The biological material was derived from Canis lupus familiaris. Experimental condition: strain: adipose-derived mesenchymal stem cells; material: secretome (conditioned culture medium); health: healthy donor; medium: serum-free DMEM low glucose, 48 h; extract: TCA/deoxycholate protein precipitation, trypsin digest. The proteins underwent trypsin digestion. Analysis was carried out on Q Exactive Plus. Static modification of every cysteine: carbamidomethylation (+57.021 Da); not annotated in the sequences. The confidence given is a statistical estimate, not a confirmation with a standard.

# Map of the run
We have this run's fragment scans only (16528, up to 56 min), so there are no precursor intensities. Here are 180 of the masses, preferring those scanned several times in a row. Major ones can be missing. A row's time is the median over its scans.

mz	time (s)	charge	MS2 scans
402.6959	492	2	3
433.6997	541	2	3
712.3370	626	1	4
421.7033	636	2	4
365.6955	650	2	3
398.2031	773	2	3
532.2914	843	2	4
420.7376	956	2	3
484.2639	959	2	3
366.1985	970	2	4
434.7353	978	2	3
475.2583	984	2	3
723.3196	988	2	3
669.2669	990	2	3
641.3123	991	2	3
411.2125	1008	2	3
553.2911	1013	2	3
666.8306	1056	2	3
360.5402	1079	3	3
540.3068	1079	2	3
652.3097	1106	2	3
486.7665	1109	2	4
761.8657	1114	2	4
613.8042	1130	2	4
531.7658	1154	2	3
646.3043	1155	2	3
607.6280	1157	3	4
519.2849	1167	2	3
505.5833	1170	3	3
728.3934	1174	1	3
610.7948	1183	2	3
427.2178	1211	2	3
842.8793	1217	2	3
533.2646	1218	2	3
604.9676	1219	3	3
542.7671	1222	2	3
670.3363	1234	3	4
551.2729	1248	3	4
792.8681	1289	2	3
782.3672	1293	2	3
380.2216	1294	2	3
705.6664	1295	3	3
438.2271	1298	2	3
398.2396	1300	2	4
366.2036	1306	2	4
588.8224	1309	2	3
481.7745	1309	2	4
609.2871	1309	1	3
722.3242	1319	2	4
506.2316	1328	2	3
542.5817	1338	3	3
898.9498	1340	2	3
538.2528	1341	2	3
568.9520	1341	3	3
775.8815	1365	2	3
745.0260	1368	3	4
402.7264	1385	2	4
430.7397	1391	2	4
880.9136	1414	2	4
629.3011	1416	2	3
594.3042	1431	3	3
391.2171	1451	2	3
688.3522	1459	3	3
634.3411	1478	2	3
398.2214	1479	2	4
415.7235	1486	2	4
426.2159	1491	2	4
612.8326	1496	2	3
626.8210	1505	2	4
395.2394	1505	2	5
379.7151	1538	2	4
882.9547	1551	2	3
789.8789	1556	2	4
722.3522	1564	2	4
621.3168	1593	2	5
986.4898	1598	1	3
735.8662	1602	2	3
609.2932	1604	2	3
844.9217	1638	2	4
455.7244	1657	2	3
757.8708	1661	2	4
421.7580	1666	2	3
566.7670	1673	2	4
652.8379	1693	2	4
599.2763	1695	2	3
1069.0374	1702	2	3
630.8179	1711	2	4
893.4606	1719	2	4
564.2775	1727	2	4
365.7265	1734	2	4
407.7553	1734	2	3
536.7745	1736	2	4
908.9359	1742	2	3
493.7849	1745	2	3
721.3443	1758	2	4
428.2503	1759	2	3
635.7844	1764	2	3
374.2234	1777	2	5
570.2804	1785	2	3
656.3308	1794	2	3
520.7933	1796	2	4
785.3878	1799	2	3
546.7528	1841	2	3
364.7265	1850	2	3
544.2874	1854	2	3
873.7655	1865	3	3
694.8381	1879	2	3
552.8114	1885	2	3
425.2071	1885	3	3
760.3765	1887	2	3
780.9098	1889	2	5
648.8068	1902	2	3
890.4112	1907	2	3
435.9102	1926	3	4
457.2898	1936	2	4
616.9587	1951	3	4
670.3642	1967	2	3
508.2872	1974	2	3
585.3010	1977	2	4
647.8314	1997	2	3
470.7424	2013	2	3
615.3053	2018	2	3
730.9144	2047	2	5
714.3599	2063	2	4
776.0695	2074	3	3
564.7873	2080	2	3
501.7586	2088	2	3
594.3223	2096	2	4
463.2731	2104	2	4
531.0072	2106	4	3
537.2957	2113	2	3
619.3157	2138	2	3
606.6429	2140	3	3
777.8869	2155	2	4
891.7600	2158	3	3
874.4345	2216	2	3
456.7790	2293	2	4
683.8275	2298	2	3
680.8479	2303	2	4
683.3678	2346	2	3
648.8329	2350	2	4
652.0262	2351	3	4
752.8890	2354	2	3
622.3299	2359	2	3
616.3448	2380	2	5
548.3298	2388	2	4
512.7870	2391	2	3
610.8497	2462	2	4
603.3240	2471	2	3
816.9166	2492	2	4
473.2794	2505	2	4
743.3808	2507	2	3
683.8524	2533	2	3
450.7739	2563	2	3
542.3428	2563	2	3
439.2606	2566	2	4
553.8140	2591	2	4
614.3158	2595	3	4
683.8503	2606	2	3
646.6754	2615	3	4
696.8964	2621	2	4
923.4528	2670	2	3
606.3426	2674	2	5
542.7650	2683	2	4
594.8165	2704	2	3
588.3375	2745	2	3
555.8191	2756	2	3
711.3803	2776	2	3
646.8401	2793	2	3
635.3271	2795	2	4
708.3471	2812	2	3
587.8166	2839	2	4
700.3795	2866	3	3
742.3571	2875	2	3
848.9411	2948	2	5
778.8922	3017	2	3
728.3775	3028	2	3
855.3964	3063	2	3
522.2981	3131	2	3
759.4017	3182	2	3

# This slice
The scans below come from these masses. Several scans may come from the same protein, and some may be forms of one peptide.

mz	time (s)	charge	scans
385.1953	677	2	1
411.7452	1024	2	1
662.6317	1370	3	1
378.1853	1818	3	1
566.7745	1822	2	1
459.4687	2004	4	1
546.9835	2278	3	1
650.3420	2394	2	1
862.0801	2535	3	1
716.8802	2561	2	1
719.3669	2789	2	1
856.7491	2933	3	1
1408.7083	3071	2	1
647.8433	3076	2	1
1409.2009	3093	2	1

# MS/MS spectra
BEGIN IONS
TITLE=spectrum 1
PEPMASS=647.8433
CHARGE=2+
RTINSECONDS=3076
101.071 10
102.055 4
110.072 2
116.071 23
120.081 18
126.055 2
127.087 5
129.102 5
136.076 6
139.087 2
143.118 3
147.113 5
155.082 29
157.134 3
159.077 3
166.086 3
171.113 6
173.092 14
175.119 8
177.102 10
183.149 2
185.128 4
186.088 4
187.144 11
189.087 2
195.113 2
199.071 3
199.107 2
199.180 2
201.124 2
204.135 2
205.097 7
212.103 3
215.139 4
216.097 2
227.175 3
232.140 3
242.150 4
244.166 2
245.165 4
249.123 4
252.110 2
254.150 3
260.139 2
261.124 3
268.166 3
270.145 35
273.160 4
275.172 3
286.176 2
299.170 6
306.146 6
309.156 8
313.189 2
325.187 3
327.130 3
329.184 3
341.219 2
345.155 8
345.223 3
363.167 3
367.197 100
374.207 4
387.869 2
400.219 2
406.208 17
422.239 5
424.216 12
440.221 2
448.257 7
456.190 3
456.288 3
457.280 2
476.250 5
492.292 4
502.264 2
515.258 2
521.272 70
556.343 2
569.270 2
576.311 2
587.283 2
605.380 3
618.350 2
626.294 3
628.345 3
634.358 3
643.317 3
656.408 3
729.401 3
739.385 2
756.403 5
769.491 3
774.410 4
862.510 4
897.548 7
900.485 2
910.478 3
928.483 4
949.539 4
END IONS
Hits:
#1 GFTGLQGLPGPPGP | 99%
Protein: Collagen type V alpha 2 chain (COL5A2, A0A8C0N620)
Fragment assignments: 367.197 y4; 521.272 y6; 270.145 y3; 155.082 y2-H2O; 116.071 y1; 120.081 immonium F; 406.208 PGPPG internal; 173.092 y2; 424.216 y5; 177.102 a2; 101.071 immonium Q; 309.156 GPPG internal; 345.155 b4-H2O; 205.097 b2; 448.257 a5; 299.170 GLQ internal; 171.113 GL internal; 306.146 b3; 476.250 b5; 756.403 b8-H2O; 774.410 b8; 928.483 b10; 242.150 LQ internal; 249.123 FT internal; 186.088 QG internal; 268.166 GLP internal; 363.167 b4; 143.118 GL-CO internal; 325.187 GLPG internal; 910.478 b10-H2O; 634.358 y7; 159.077 TG internal; 643.317 b7-H2O; 195.113 PP internal; 400.219 TGLQ internal; 587.283 b6-NH3

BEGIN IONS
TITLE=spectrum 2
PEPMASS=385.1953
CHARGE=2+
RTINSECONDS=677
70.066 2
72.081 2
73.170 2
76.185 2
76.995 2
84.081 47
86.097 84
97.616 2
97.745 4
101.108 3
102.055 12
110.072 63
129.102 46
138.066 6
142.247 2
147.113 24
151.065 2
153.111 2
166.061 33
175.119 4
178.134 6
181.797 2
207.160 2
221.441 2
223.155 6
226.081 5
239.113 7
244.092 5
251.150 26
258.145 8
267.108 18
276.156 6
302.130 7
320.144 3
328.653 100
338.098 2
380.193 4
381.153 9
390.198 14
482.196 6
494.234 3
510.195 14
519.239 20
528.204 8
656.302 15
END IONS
Hits:
#1 HLQ[Deamidated]GGEK | 95%
Protein: Cell cycle and apoptosis regulator 2 (CCAR2, A0A8C0NWV8)
Fragment assignments: 86.097 immonium L/I; 110.072 immonium H; 84.081 immonium K-NH3; 129.102 y1-H2O; 251.150 b2; 147.113 y1; 519.239 y5; 390.198 y4; 102.055 immonium E; 258.145 y2-H2O; 223.155 a2; 276.156 y2; 244.092 Q[Deamidated]GG internal; 380.193 b3; 101.108 immonium K; 494.234 b5

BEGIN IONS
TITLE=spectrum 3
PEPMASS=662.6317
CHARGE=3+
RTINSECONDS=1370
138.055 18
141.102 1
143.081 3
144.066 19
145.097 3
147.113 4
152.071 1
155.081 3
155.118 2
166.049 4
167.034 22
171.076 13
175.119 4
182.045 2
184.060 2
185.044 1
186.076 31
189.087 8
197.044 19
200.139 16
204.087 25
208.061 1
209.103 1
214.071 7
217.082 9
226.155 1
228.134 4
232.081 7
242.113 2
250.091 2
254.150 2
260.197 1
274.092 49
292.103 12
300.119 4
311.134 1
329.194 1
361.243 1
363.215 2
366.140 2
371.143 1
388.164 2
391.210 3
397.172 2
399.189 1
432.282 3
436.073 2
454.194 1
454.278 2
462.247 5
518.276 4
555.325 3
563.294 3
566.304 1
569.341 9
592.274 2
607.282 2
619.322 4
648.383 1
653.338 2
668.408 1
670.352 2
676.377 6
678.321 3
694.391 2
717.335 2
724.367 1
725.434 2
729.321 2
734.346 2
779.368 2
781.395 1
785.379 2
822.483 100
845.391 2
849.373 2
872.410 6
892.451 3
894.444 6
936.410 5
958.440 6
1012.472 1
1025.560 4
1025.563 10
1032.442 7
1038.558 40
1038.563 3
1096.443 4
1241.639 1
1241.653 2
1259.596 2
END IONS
Hits:
#1 TDPGVHATLK with O-linked sugar of composition HexNAc1Hex1NeuAc2 (+947.323 Da) (unlocalised) | 90%
Protein: Collagen type V alpha 2 chain (COL5A2, A0A8C0N620)
Fragment assignments: 822.483 y8; 274.092 oxonium NeuAc-H2O; 1038.558 Y0; 186.076 oxonium HexNAc-H2O; 204.087 oxonium HexNAc; 144.066 oxonium HexNAc fragment; 138.055 oxonium HexNAc fragment; 292.103 oxonium NeuAc; 217.082 b2; 569.341 y5; 189.087 a2; 462.247 PGVHA internal; 147.113 y1; 563.294 PGVHAT internal; 678.321 b7; 391.210 PGVH internal; 155.081 PG internal; 432.282 y4; 892.451 b9; 725.434 y7; 779.368 b8; 607.282 b6; 366.140 oxonium HexHexNAc; 363.215 y7++; 254.150 PGV internal; 1241.639 Y1; 209.103 HA internal; 668.408 y6; 361.243 y3; 260.197 y2

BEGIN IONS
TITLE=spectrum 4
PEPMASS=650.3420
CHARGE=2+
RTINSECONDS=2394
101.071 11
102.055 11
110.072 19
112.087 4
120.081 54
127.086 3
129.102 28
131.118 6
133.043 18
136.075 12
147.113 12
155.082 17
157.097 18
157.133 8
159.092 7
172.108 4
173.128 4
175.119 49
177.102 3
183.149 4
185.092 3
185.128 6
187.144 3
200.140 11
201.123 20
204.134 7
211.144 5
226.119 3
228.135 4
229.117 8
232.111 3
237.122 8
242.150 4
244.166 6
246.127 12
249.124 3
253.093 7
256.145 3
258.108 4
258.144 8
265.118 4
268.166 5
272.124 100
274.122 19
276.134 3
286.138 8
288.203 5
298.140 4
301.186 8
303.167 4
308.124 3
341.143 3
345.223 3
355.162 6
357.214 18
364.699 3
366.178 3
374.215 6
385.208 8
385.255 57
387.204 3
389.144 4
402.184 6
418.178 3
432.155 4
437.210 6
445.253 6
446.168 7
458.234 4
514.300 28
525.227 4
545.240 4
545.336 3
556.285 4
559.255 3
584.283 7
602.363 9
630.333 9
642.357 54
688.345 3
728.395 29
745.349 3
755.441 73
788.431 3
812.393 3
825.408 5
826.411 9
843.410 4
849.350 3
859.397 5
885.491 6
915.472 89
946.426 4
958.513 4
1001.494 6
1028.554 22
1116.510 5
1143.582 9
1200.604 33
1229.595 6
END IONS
Hits:
#1 VGDLCLQEPLR | 99%
Protein: Gamma-interferon-inducible lysosomal thiol reductase (IFI30, A0A8C0S129)
Fragment assignments: 272.124 b3; 915.472 y7; 755.441 y6; 385.255 y3; 642.357 y5; 175.119 y1; 1200.604 y10; 129.102 a2; 514.300 y4; 1028.554 y8; 201.123 DL-CO internal; 274.122 LC internal; 133.043 immonium C(cam); 157.097 b2; 357.214 a4; 246.127 LC-CO internal; 101.071 immonium Q; 102.055 immonium E; 1143.582 y9; 229.117 DL internal; 385.208 b4; 286.138 GDL internal; 446.168 GDLC internal; 355.162 QEP internal; 211.144 PL internal; 288.203 y2; 545.240 b5; 183.149 PL-CO internal; 242.150 LQ internal; 258.108 QE internal; 112.087 immonium R-NH3; 387.204 LCL internal

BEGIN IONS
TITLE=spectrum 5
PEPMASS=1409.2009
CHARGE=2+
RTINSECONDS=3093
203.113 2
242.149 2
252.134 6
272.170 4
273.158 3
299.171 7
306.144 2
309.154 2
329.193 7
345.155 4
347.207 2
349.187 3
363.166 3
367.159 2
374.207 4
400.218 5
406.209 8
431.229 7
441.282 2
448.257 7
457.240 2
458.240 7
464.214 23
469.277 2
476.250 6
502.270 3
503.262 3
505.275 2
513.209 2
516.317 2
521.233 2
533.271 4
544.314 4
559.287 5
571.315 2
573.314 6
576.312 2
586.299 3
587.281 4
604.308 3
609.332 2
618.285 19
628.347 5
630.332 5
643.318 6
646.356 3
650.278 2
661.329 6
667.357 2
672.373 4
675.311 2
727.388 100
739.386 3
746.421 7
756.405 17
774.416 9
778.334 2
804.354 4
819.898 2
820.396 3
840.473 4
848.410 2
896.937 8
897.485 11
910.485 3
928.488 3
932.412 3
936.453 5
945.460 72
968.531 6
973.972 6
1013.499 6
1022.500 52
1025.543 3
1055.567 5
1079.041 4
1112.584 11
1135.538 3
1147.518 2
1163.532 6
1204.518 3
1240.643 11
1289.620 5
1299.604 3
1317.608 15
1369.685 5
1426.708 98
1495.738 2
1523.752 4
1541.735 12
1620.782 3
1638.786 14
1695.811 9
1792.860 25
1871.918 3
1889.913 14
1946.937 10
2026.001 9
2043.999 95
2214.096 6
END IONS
Compared with scan 1, the neutral mass is about 1522.72 Da heavier. The peaks in common include scan 1's b3, b4, b5, b8 and b10. Moved by the same mass: that scan's y1 to 1638.786 (y17 here), y2 to 1695.811 (y18 here), y3 to 1792.860 (y19 here), y4 to 1889.913 (y20 here), y5 to 1946.937 (y21 here).
Hits:
#1 GFTGLQGLPGPPGPN[Deamidated]GEQGSAGIPGPFGPR | 99%
Protein: Collagen type V alpha 2 chain (COL5A2, A0A8C0N620)
Fragment assignments: 727.388 y7; 1426.708 y15; 2043.999 y22; 945.460 y20++; 1022.500 y22++; 1792.860 y19; 464.214 PPGPN[Deamidated] internal; 756.405 b8-H2O; 1638.786 y17; 1889.913 y20; 1541.735 y16; 1240.643 y13; 1112.584 y12; 1946.937 y21; 774.416 b8; 1695.811 y18; 406.209 PGPPG internal; 896.937 y19++; 746.421 a8; 458.240 b5-H2O; 329.193 y3; 299.171 GLQ internal; 448.257 a5; 476.250 b5; 2214.096 y24; 573.314 y5; 643.318 b7-H2O; 661.329 b7; 252.134 PGP internal; 1013.499 y22-H2O++; 973.972 y21++; 968.531 y10; 936.453 y20-H2O++; 1369.685 y14; 400.218 TGLQ internal; 1055.567 y11; 630.332 y6; 345.155 b4-H2O; 1079.041 y23++; 840.473 y8; 272.170 y2; 587.281 b6-NH3; 363.166 b4; 910.485 b10-H2O; 1871.918 y20-H2O; 586.299 b6-H2O; 820.396 y17++ isotope; 1620.782 y17-H2O; 604.308 b6; 928.488 b10; 503.262 PGPPGP internal; 349.187 PGPP internal; 1025.543 b11; 819.898 y17++; 306.144 b3; 576.312 a6; 521.233 PPGPN[Deamidated]G internal; 848.410 y18++; 309.154 GPPG internal; 367.159 PGPN[Deamidated] internal; 242.149 LQ internal

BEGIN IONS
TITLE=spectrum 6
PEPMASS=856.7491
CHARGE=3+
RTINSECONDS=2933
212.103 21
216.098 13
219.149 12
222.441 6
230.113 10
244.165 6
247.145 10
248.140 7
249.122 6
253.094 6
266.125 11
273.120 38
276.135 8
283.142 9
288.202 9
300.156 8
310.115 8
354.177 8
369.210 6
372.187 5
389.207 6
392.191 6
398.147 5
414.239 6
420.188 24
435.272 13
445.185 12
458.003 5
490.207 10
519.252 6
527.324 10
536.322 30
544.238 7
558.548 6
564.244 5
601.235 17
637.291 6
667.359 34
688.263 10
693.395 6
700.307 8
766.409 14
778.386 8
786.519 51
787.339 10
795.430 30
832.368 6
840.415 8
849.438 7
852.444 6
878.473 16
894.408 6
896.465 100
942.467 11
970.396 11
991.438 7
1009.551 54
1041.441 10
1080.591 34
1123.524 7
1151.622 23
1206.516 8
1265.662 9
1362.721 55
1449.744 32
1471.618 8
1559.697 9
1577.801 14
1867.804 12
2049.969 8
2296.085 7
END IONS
Hits:
#1 GSQFVYGDHQSPNAAITQMTFLR | 99%
Protein: Collagen type V alpha 2 chain (COL5A2, A0A8C0N620)
Fragment assignments: 896.465 y7; 1362.721 y12; 1009.551 y8; 273.120 b3; 667.359 y5; 1080.591 y9; 1449.744 y13; 536.322 y4; 795.430 y6; 420.188 b4; 1151.622 y10; 212.103 PN internal; 1577.801 y14; 435.272 y3; 216.098 SQ internal; 219.149 FV-CO internal; 266.125 HQ internal; 230.113 TQ internal; 247.145 FV internal; 288.202 y2; 1265.662 y11; 1559.697 b15; 283.142 PNA internal; 310.115 GDH internal; 778.386 y6-NH3; 1471.618 b14-NH3; 2049.969 y18; 700.307 b13-H2O++; 1206.516 b11; 276.135 QF internal; 354.177 PNAA internal; 991.438 b9; 248.140 QF-CO internal; 849.438 y15-NH3++; 2296.085 y20; 519.252 b5; 249.122 TF internal; 392.191 a4; 253.094 DH internal; 389.207 y6-H2O++

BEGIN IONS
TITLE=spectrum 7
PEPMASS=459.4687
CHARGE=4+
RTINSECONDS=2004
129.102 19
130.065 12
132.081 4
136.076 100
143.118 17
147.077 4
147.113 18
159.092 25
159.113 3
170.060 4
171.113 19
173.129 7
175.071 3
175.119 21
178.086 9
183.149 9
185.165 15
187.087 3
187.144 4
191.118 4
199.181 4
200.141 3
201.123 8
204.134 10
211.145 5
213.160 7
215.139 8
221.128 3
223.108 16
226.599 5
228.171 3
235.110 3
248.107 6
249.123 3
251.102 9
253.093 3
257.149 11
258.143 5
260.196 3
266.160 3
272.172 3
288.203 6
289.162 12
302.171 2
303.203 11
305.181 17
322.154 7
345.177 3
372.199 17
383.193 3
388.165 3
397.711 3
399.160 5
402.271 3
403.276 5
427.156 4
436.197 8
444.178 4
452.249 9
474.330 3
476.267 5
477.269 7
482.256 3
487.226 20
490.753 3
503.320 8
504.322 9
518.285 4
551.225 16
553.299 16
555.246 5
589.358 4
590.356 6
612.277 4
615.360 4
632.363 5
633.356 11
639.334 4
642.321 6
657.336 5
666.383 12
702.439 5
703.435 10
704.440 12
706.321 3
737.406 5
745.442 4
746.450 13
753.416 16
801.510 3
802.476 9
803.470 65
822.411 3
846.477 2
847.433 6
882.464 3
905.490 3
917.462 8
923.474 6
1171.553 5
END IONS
Hits:
#1 SSDHKPIWYGLDM[Oxidation]NR | 99%
Protein: Collagen type V alpha 2 chain (COL5A2, A0A8C0N620)
Fragment assignments: 136.076 immonium Y; 159.092 immonium W; 175.119 y1; 487.226 y4-CH4SO; 372.199 y3-CH4SO; 551.225 y4; 289.162 y2; 436.197 y3; 399.160 a4; 555.246 b5; 1171.553 b10; 427.156 b4; 147.077 a2; 175.071 b2

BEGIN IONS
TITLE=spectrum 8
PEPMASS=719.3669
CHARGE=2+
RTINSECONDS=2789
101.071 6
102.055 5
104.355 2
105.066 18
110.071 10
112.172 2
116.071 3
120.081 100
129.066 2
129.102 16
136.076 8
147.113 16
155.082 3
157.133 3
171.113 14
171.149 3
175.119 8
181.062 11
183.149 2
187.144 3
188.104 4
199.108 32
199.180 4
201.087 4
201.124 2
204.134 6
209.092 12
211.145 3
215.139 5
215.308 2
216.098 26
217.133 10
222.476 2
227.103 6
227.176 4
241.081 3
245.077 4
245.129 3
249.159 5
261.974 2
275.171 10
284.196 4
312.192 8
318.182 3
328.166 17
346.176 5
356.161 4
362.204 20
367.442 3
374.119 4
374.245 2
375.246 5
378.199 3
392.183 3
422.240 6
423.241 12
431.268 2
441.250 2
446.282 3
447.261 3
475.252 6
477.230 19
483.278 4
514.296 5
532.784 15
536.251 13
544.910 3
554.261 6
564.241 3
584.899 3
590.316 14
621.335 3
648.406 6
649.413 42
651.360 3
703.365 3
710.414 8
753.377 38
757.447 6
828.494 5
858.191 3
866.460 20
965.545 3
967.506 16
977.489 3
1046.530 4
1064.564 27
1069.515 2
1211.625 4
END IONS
Hits:
#1 EPFPTIYIDSQK | 99%
Protein: Asparagine--tRNA ligase, cytoplasmic (NARS1, A0A8C0QJQ3)
Fragment assignments: 120.081 immonium F; 753.377 y6; 199.108 a2; 1064.564 y9; 216.098 SQ internal; 866.460 y7; 362.204 y3; 477.230 y4; 129.102 y1-H2O; 147.113 y1; 967.506 y8; 532.784 y9++; 590.316 y5; 209.092 b2-H2O; 217.133 PF-CO internal; 275.171 y2; 312.192 PTI internal; 136.076 immonium Y; 554.261 b5-H2O; 101.071 immonium Q; 475.252 y8-H2O++; 227.103 b2; 346.176 a3; 102.055 a1; 215.139 TI internal; 356.161 b3-H2O; 1211.625 y10; 188.104 SQ-CO internal; 245.129 PF internal; 378.199 TIY internal; 187.144 TI-CO internal; 703.365 PTIYID internal; 392.183 YID internal

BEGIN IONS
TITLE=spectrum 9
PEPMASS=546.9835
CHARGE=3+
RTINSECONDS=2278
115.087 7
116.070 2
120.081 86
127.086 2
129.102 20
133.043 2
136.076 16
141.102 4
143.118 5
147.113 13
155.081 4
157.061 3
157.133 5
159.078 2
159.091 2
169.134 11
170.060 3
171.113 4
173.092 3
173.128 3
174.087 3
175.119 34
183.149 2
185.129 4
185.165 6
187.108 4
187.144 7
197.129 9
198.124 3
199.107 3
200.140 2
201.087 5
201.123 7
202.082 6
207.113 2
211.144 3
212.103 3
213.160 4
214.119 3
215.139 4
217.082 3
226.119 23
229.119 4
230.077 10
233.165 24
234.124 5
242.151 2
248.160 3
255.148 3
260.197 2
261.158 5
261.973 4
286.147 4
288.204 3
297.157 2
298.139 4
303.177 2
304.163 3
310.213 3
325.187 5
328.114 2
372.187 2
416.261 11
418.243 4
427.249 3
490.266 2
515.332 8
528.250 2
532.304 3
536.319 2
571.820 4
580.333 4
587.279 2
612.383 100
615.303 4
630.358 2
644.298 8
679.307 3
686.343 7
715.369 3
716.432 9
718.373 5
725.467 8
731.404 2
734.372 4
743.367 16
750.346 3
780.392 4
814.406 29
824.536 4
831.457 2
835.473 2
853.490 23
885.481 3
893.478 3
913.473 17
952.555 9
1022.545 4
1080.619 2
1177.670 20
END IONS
Hits:
#1 KGQSADGVAVIPVLQR via the M+1 peak | 99%
Protein: ADP-sugar pyrophosphatase (NUDT5, A0A8C0QG64)
Fragment assignments: 612.383 y5; 175.119 y1; 814.406 b9; 913.473 b10; 743.367 b8; 416.261 y3; 515.332 y4; 644.298 b7; 725.467 y6; 824.536 y7; 310.213 VIP internal; 885.481 a10; 715.369 a8; 297.157 b3-NH3; 372.187 b8++; 303.177 y2; 587.279 b6

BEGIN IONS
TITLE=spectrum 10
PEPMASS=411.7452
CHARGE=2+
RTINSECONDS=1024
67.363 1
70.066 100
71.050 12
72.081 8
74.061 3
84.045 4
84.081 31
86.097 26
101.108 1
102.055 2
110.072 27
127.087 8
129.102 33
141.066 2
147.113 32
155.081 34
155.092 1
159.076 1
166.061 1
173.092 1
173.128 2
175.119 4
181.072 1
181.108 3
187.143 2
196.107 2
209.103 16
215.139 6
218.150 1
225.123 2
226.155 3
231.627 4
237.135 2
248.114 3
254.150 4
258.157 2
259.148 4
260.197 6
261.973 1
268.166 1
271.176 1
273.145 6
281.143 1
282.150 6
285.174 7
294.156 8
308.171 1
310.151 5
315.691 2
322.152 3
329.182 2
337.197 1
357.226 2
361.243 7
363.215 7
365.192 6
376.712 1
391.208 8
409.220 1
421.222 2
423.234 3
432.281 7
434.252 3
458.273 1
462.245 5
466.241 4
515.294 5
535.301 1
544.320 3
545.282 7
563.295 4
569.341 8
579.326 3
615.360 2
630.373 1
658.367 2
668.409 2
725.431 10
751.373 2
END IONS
Hits:
#1 PGVHATLK | 99%
Protein: Collagen type V alpha 2 chain (COL5A2, A0A8C0N620)
Fragment assignments: 70.066 immonium P; 155.081 b2; 129.102 y1-H2O; 147.113 y1; 84.081 immonium K-NH3; 110.072 immonium H; 86.097 immonium L/I; 209.103 HA internal; 725.431 y7; 294.156 GVH internal; 72.081 immonium V; 569.341 y5; 127.087 a2; 391.208 b4; 363.215 y7++; 285.174 y5++; 545.282 b6-H2O; 361.243 y3; 432.281 y4; 215.139 TL internal; 273.145 b6-H2O++; 365.192 GVHA internal; 282.150 b6++; 260.197 y2; 310.151 HAT internal; 462.245 b5; 563.295 b6; 254.150 b3; 231.627 b5++; 434.252 a5; 74.061 immonium T; 181.108 HA-CO internal; 226.155 a3; 423.234 HATL internal; 237.135 VH internal; 668.409 y6; 187.143 TL-CO internal; 196.107 b4++; 658.367 b7-H2O; 173.092 AT internal; 101.108 immonium K; 535.301 a6; 308.171 VHA internal; 409.220 VHAT internal

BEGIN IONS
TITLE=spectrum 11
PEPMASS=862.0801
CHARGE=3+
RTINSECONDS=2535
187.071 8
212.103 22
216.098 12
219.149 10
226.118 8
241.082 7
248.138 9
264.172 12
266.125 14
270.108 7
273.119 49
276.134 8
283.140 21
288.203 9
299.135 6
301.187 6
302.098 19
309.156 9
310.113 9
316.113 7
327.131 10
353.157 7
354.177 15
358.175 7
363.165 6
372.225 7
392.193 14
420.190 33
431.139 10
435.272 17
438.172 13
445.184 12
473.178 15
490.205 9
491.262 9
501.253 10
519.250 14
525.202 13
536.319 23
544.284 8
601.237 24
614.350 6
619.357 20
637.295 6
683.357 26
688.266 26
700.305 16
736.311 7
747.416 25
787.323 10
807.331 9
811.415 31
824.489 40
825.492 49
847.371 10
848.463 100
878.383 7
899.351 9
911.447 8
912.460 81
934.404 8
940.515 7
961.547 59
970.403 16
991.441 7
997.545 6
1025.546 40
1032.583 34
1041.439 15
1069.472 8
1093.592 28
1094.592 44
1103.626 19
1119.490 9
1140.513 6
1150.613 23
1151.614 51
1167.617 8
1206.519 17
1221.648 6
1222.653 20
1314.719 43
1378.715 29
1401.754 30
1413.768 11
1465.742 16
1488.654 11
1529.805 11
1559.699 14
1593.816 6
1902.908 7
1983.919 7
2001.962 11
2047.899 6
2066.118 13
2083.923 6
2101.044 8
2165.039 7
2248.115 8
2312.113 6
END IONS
Compared with scan 6, the neutral mass is about 15.99 Da heavier. The peaks in common include that scan's b3, b4, b5, b11, b15, y2, y3 and y4. Shifted by that mass: scan 6's y5 to 683.357, y6 to 811.415, y7 to 912.460, y8 to 1025.546, y10 to 1167.617.
Hits:
#1 GSQFVYGDHQSPNAAITQM[Oxidation]TFLR | 99%
Protein: Collagen type V alpha 2 chain (COL5A2, A0A8C0N620)
Fragment assignments: 848.463 y7-CH4SO; 912.460 y7; 961.547 y8-CH4SO; 273.119 b3; 1314.719 y12-CH4SO; 1025.546 y8; 1032.583 y9-CH4SO; 420.190 b4; 811.415 y6; 1401.754 y13-CH4SO; 1378.715 y12; 683.357 y5; 747.416 y6-CH4SO; 536.319 y4; 283.140 PNA internal; 619.357 y5-CH4SO; 1103.626 y10-CH4SO; 435.272 y3; 1206.519 b11; 1465.742 y13; 700.305 b13-H2O++; 354.177 PNAA internal; 473.178 YGDH internal; 1559.699 b15; 392.193 a4; 519.250 b5; 438.172 GDHQ internal; 1488.654 b14; 1529.805 y14-CH4SO; 501.253 b5-H2O; 288.203 y2; 1119.490 b10; 491.262 a5; 310.113 GDH internal; 2248.115 y20-CH4SO; 1167.617 y10; 2101.044 y19-CH4SO; 736.311 b14-NH3++; 2165.039 y19; 353.157 HQS internal; 1902.908 y17; 299.135 SPN internal; 2312.113 y20; 1140.513 b21-NH3++; 363.165 SQF internal; 1593.816 y14

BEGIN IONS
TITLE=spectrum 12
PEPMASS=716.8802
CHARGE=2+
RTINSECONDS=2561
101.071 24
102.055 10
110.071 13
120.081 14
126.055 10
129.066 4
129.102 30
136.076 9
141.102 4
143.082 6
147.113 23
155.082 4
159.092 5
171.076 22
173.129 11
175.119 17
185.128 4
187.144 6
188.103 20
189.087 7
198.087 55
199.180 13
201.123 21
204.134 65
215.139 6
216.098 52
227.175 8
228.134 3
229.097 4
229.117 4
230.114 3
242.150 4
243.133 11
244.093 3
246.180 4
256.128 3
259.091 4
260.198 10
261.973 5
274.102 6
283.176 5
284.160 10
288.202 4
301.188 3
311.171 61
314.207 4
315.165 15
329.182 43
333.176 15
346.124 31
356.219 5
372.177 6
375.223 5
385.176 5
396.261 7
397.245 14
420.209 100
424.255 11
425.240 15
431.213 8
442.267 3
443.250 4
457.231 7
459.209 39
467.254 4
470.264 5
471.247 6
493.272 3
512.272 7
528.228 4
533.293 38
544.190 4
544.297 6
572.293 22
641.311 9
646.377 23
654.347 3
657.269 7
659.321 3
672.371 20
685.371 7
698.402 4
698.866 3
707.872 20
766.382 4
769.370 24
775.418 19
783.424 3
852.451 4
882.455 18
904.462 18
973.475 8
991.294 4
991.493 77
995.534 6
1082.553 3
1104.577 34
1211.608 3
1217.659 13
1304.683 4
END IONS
Hits:
#1 QSIISEELISEGK | 99%
Protein: ADP-sugar pyrophosphatase (NUDT5, A0A8C0QG64)
Fragment assignments: 420.209 y4; 991.493 y9; 204.134 y2; 311.171 b3-H2O; 198.087 b2-H2O; 216.098 b2; 329.182 b3; 459.209 ISEE internal; 533.293 y5; 1104.577 y10; 346.124 SEE internal; 129.102 y1-H2O; 101.071 a1; 769.370 b7-H2O; 147.113 y1; 646.377 y6; 201.123 SI internal; 188.103 a2; 707.872 parent-H2O++; 775.418 y7; 882.455 b8-H2O; 904.462 y8; 315.165 y3-H2O; 333.176 y3; 425.240 b4-NH3; 1217.659 y11; 199.180 II-CO internal; 424.255 b4-H2O; 173.129 SI-CO internal; 243.133 EL internal; 102.055 immonium E; 641.311 b6-NH3; 973.475 y9-H2O; 227.175 II internal; 512.272 b5-NH3; 215.139 EL-CO internal; 995.534 b9-H2O; 372.177 EEL internal; 274.102 SEG internal; 356.219 ELI internal; 314.207 SII internal; 259.091 EE internal; 443.250 IISE internal; 1304.683 y12; 301.188 a3; 1211.608 b11-H2O; 442.267 b4

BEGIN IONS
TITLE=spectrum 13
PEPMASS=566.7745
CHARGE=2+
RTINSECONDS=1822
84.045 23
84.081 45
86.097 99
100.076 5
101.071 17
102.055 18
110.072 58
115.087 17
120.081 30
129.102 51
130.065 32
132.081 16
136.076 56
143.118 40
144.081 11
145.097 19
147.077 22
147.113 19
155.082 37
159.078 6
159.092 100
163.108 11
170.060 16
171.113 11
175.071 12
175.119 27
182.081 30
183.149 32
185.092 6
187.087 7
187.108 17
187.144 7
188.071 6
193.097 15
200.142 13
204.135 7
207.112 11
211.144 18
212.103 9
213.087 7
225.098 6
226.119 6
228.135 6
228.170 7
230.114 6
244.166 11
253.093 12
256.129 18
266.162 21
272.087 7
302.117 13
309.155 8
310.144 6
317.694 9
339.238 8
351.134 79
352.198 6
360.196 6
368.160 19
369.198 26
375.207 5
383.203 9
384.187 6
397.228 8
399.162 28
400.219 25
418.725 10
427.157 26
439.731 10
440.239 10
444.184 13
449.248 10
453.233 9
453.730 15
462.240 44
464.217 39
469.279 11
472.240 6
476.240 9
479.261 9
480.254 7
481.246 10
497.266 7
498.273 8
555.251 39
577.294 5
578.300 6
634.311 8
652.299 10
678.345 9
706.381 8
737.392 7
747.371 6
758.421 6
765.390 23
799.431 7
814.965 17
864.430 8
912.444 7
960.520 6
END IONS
Against scan 7, this peptide measures about 702.31 Da lighter. Shared peaks include that scan's b2, b4 and b5.
Hits:
#1 SSDHKPIWY | 70%
#2 something else | 30%
Protein: Collagen type V alpha 2 chain (COL5A2, A0A8C0N620), if the peptide is right
Fragment assignments: 159.092 immonium W; 86.097 immonium L/I; 110.072 immonium H; 136.076 immonium Y; 84.081 immonium K-NH3; 555.251 b5; 182.081 y1; 399.162 a4; 427.157 b4; 765.390 b7; 147.077 a2; 368.160 y2; 175.071 b2; 481.246 y3; 652.299 b6; 476.240 b8++; 383.203 b7++; 339.238 KPI internal; 737.392 a7; 272.087 b3-H2O; 747.371 b7-H2O; 578.300 y4

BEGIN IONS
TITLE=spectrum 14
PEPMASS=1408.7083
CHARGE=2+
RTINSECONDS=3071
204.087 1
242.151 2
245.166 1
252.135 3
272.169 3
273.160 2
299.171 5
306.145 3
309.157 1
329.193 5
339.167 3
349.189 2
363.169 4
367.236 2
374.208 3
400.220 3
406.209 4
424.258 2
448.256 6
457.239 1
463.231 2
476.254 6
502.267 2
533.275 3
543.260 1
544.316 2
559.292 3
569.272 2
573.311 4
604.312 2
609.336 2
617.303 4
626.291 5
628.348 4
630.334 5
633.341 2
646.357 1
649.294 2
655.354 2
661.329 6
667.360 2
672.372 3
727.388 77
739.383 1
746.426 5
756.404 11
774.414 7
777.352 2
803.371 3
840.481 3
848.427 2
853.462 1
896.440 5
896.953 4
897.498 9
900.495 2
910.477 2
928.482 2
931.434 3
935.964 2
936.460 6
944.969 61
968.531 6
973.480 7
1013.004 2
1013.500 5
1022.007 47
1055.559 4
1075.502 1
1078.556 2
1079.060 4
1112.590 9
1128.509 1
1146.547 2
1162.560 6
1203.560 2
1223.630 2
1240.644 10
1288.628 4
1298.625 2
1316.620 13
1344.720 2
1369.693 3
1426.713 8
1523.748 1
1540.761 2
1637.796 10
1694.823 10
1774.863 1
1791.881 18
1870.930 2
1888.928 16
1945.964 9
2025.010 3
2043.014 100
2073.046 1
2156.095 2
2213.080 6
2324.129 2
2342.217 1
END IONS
Compared with scan 5, this peptide measures about 0.99 Da lighter. Shared peaks include that scan's y7, y8, y10, y11, y12, y13, y14 and y15. Moved by the same mass, divided by the ion's charge: scan 5's y16 to 1540.761, y17 to 1637.796, y18 to 1694.823, y19 to 1791.881, y19++ to 896.440.
Hits:
#1 GFTGLQGLPGPPGPNGEQGSAGIPGPFGPR | 99%
Protein: Collagen type V alpha 2 chain (COL5A2, A0A8C0N620)
Fragment assignments: 2043.014 y22; 727.388 y7; 944.969 y20++; 1022.007 y22++; 1791.881 y19; 1888.928 y20; 756.404 b8-H2O; 1637.796 y17; 1240.644 y13; 1694.823 y18; 897.498 y9; 1945.964 y21; 1112.590 y12; 1426.713 y15; 973.480 y21++; 774.414 b8; 2213.080 y24; 1162.560 y25-NH3++; 936.460 y20-NH3++; 661.329 b7; 448.256 a5; 476.254 b5; 968.531 y10; 896.440 y19++; 299.171 GLQ internal; 329.193 y3; 630.334 y6; 1013.500 y22-NH3++; 406.209 PGPPG internal; 363.169 b4; 573.311 y5; 1055.559 y11; 1079.060 y23++ isotope; 840.481 y8; 400.220 TGLQ internal; 2025.010 y22-H2O; 1369.693 y14; 252.135 PGP internal; 272.169 y2; 306.145 b3; 1013.004 y22-H2O++; 463.231 PPGPN internal; 928.482 b10; 1870.930 y20-H2O; 1078.556 y23++; 910.477 b10-H2O; 2156.095 y23; 604.312 b6; 935.964 y20-H2O++; 1223.630 y13-NH3; 242.151 LQ internal; 1540.761 y16; 349.189 PGPP internal; 2324.129 b26-NH3; 900.495 a10; 309.157 GPPG internal; 1523.748 y16-NH3; 853.462 b9-H2O; 1774.863 y19-NH3

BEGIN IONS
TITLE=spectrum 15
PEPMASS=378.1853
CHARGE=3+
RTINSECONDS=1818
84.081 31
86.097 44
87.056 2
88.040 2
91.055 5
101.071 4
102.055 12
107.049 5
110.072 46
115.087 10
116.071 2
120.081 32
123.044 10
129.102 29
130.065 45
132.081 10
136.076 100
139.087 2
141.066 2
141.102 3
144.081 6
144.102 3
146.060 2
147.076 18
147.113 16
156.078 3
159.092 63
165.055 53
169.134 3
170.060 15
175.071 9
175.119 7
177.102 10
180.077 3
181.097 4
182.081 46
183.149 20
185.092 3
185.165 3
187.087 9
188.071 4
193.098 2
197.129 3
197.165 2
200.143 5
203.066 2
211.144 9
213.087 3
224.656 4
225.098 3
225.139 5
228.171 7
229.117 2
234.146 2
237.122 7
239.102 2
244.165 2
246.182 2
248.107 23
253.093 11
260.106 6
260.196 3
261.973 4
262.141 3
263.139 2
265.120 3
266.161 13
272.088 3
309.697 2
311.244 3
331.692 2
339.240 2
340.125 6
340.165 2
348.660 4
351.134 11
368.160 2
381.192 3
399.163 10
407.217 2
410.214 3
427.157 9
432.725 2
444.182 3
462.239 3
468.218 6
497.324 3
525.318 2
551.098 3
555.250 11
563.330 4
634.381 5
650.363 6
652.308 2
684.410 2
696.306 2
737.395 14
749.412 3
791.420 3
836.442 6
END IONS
Against scan 7, this peptide measures about 702.31 Da lighter. Recurring here: that scan's b2, b4 and b5.
Hits:
#1 SSDHKPIWY | 85%
#2 something else | 15%
Protein: Collagen type V alpha 2 chain (COL5A2, A0A8C0N620)
Fragment assignments: 136.076 immonium Y; 159.092 immonium W; 182.081 y1; 110.072 immonium H; 86.097 immonium L/I; 84.081 immonium K-NH3; 147.076 a2; 555.250 b5; 399.163 a4; 175.071 b2; 427.157 b4; 468.218 SDHK internal; 340.125 SDH internal; 272.088 b3-H2O; 339.240 KPI internal; 652.308 b6; 368.160 y2; 88.040 immonium D; 525.318 KPIW internal

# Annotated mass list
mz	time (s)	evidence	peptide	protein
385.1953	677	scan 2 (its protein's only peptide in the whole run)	HLQ[Deamidated]GGEK	CCAR2 (rests on one peptide)
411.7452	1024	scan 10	PGVHATLK	COL5A2
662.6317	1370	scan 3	TDPGVHATLK with O-linked sugar of composition HexNAc1Hex1NeuAc2 (+947.323 Da); the site is not settled	COL5A2
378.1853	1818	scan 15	SSDHKPIWY	COL5A2
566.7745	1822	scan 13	SSDHKPIWY (uncertain)	COL5A2, if the peptide is right
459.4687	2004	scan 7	SSDHKPIWYGLDM[Oxidation]NR	COL5A2
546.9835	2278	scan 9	KGQSADGVAVIPVLQR via the M+1 peak	NUDT5
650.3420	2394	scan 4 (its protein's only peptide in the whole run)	VGDLCLQEPLR	IFI30 (rests on one peptide)
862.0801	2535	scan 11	GSQFVYGDHQSPNAAITQM[Oxidation]TFLR	COL5A2
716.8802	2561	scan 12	QSIISEELISEGK	NUDT5
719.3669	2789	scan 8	EPFPTIYIDSQK	NARS1
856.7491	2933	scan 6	GSQFVYGDHQSPNAAITQMTFLR	COL5A2
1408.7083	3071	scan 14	GFTGLQGLPGPPGPNGEQGSAGIPGPFGPR	COL5A2
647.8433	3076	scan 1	GFTGLQGLPGPPGP	COL5A2
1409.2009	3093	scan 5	GFTGLQGLPGPPGPN[Deamidated]GEQGSAGIPGPFGPR	COL5A2

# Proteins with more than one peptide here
- Scans 1, 3, 5, 6, 7, 10, 11, 14 and 15: 7 peptides of Collagen type V alpha 2 chain (COL5A2, A0A8C0N620). These scans cover residues 1146-1175, 1264-1273 and 1354-1391 of its 1499 residues. Scan 13 may belong here too.
- Scans 9 and 12: 2 peptides of ADP-sugar pyrophosphatase (NUDT5, A0A8C0QG64). These scans cover residues 15-27 and 66-81 of its 230 residues.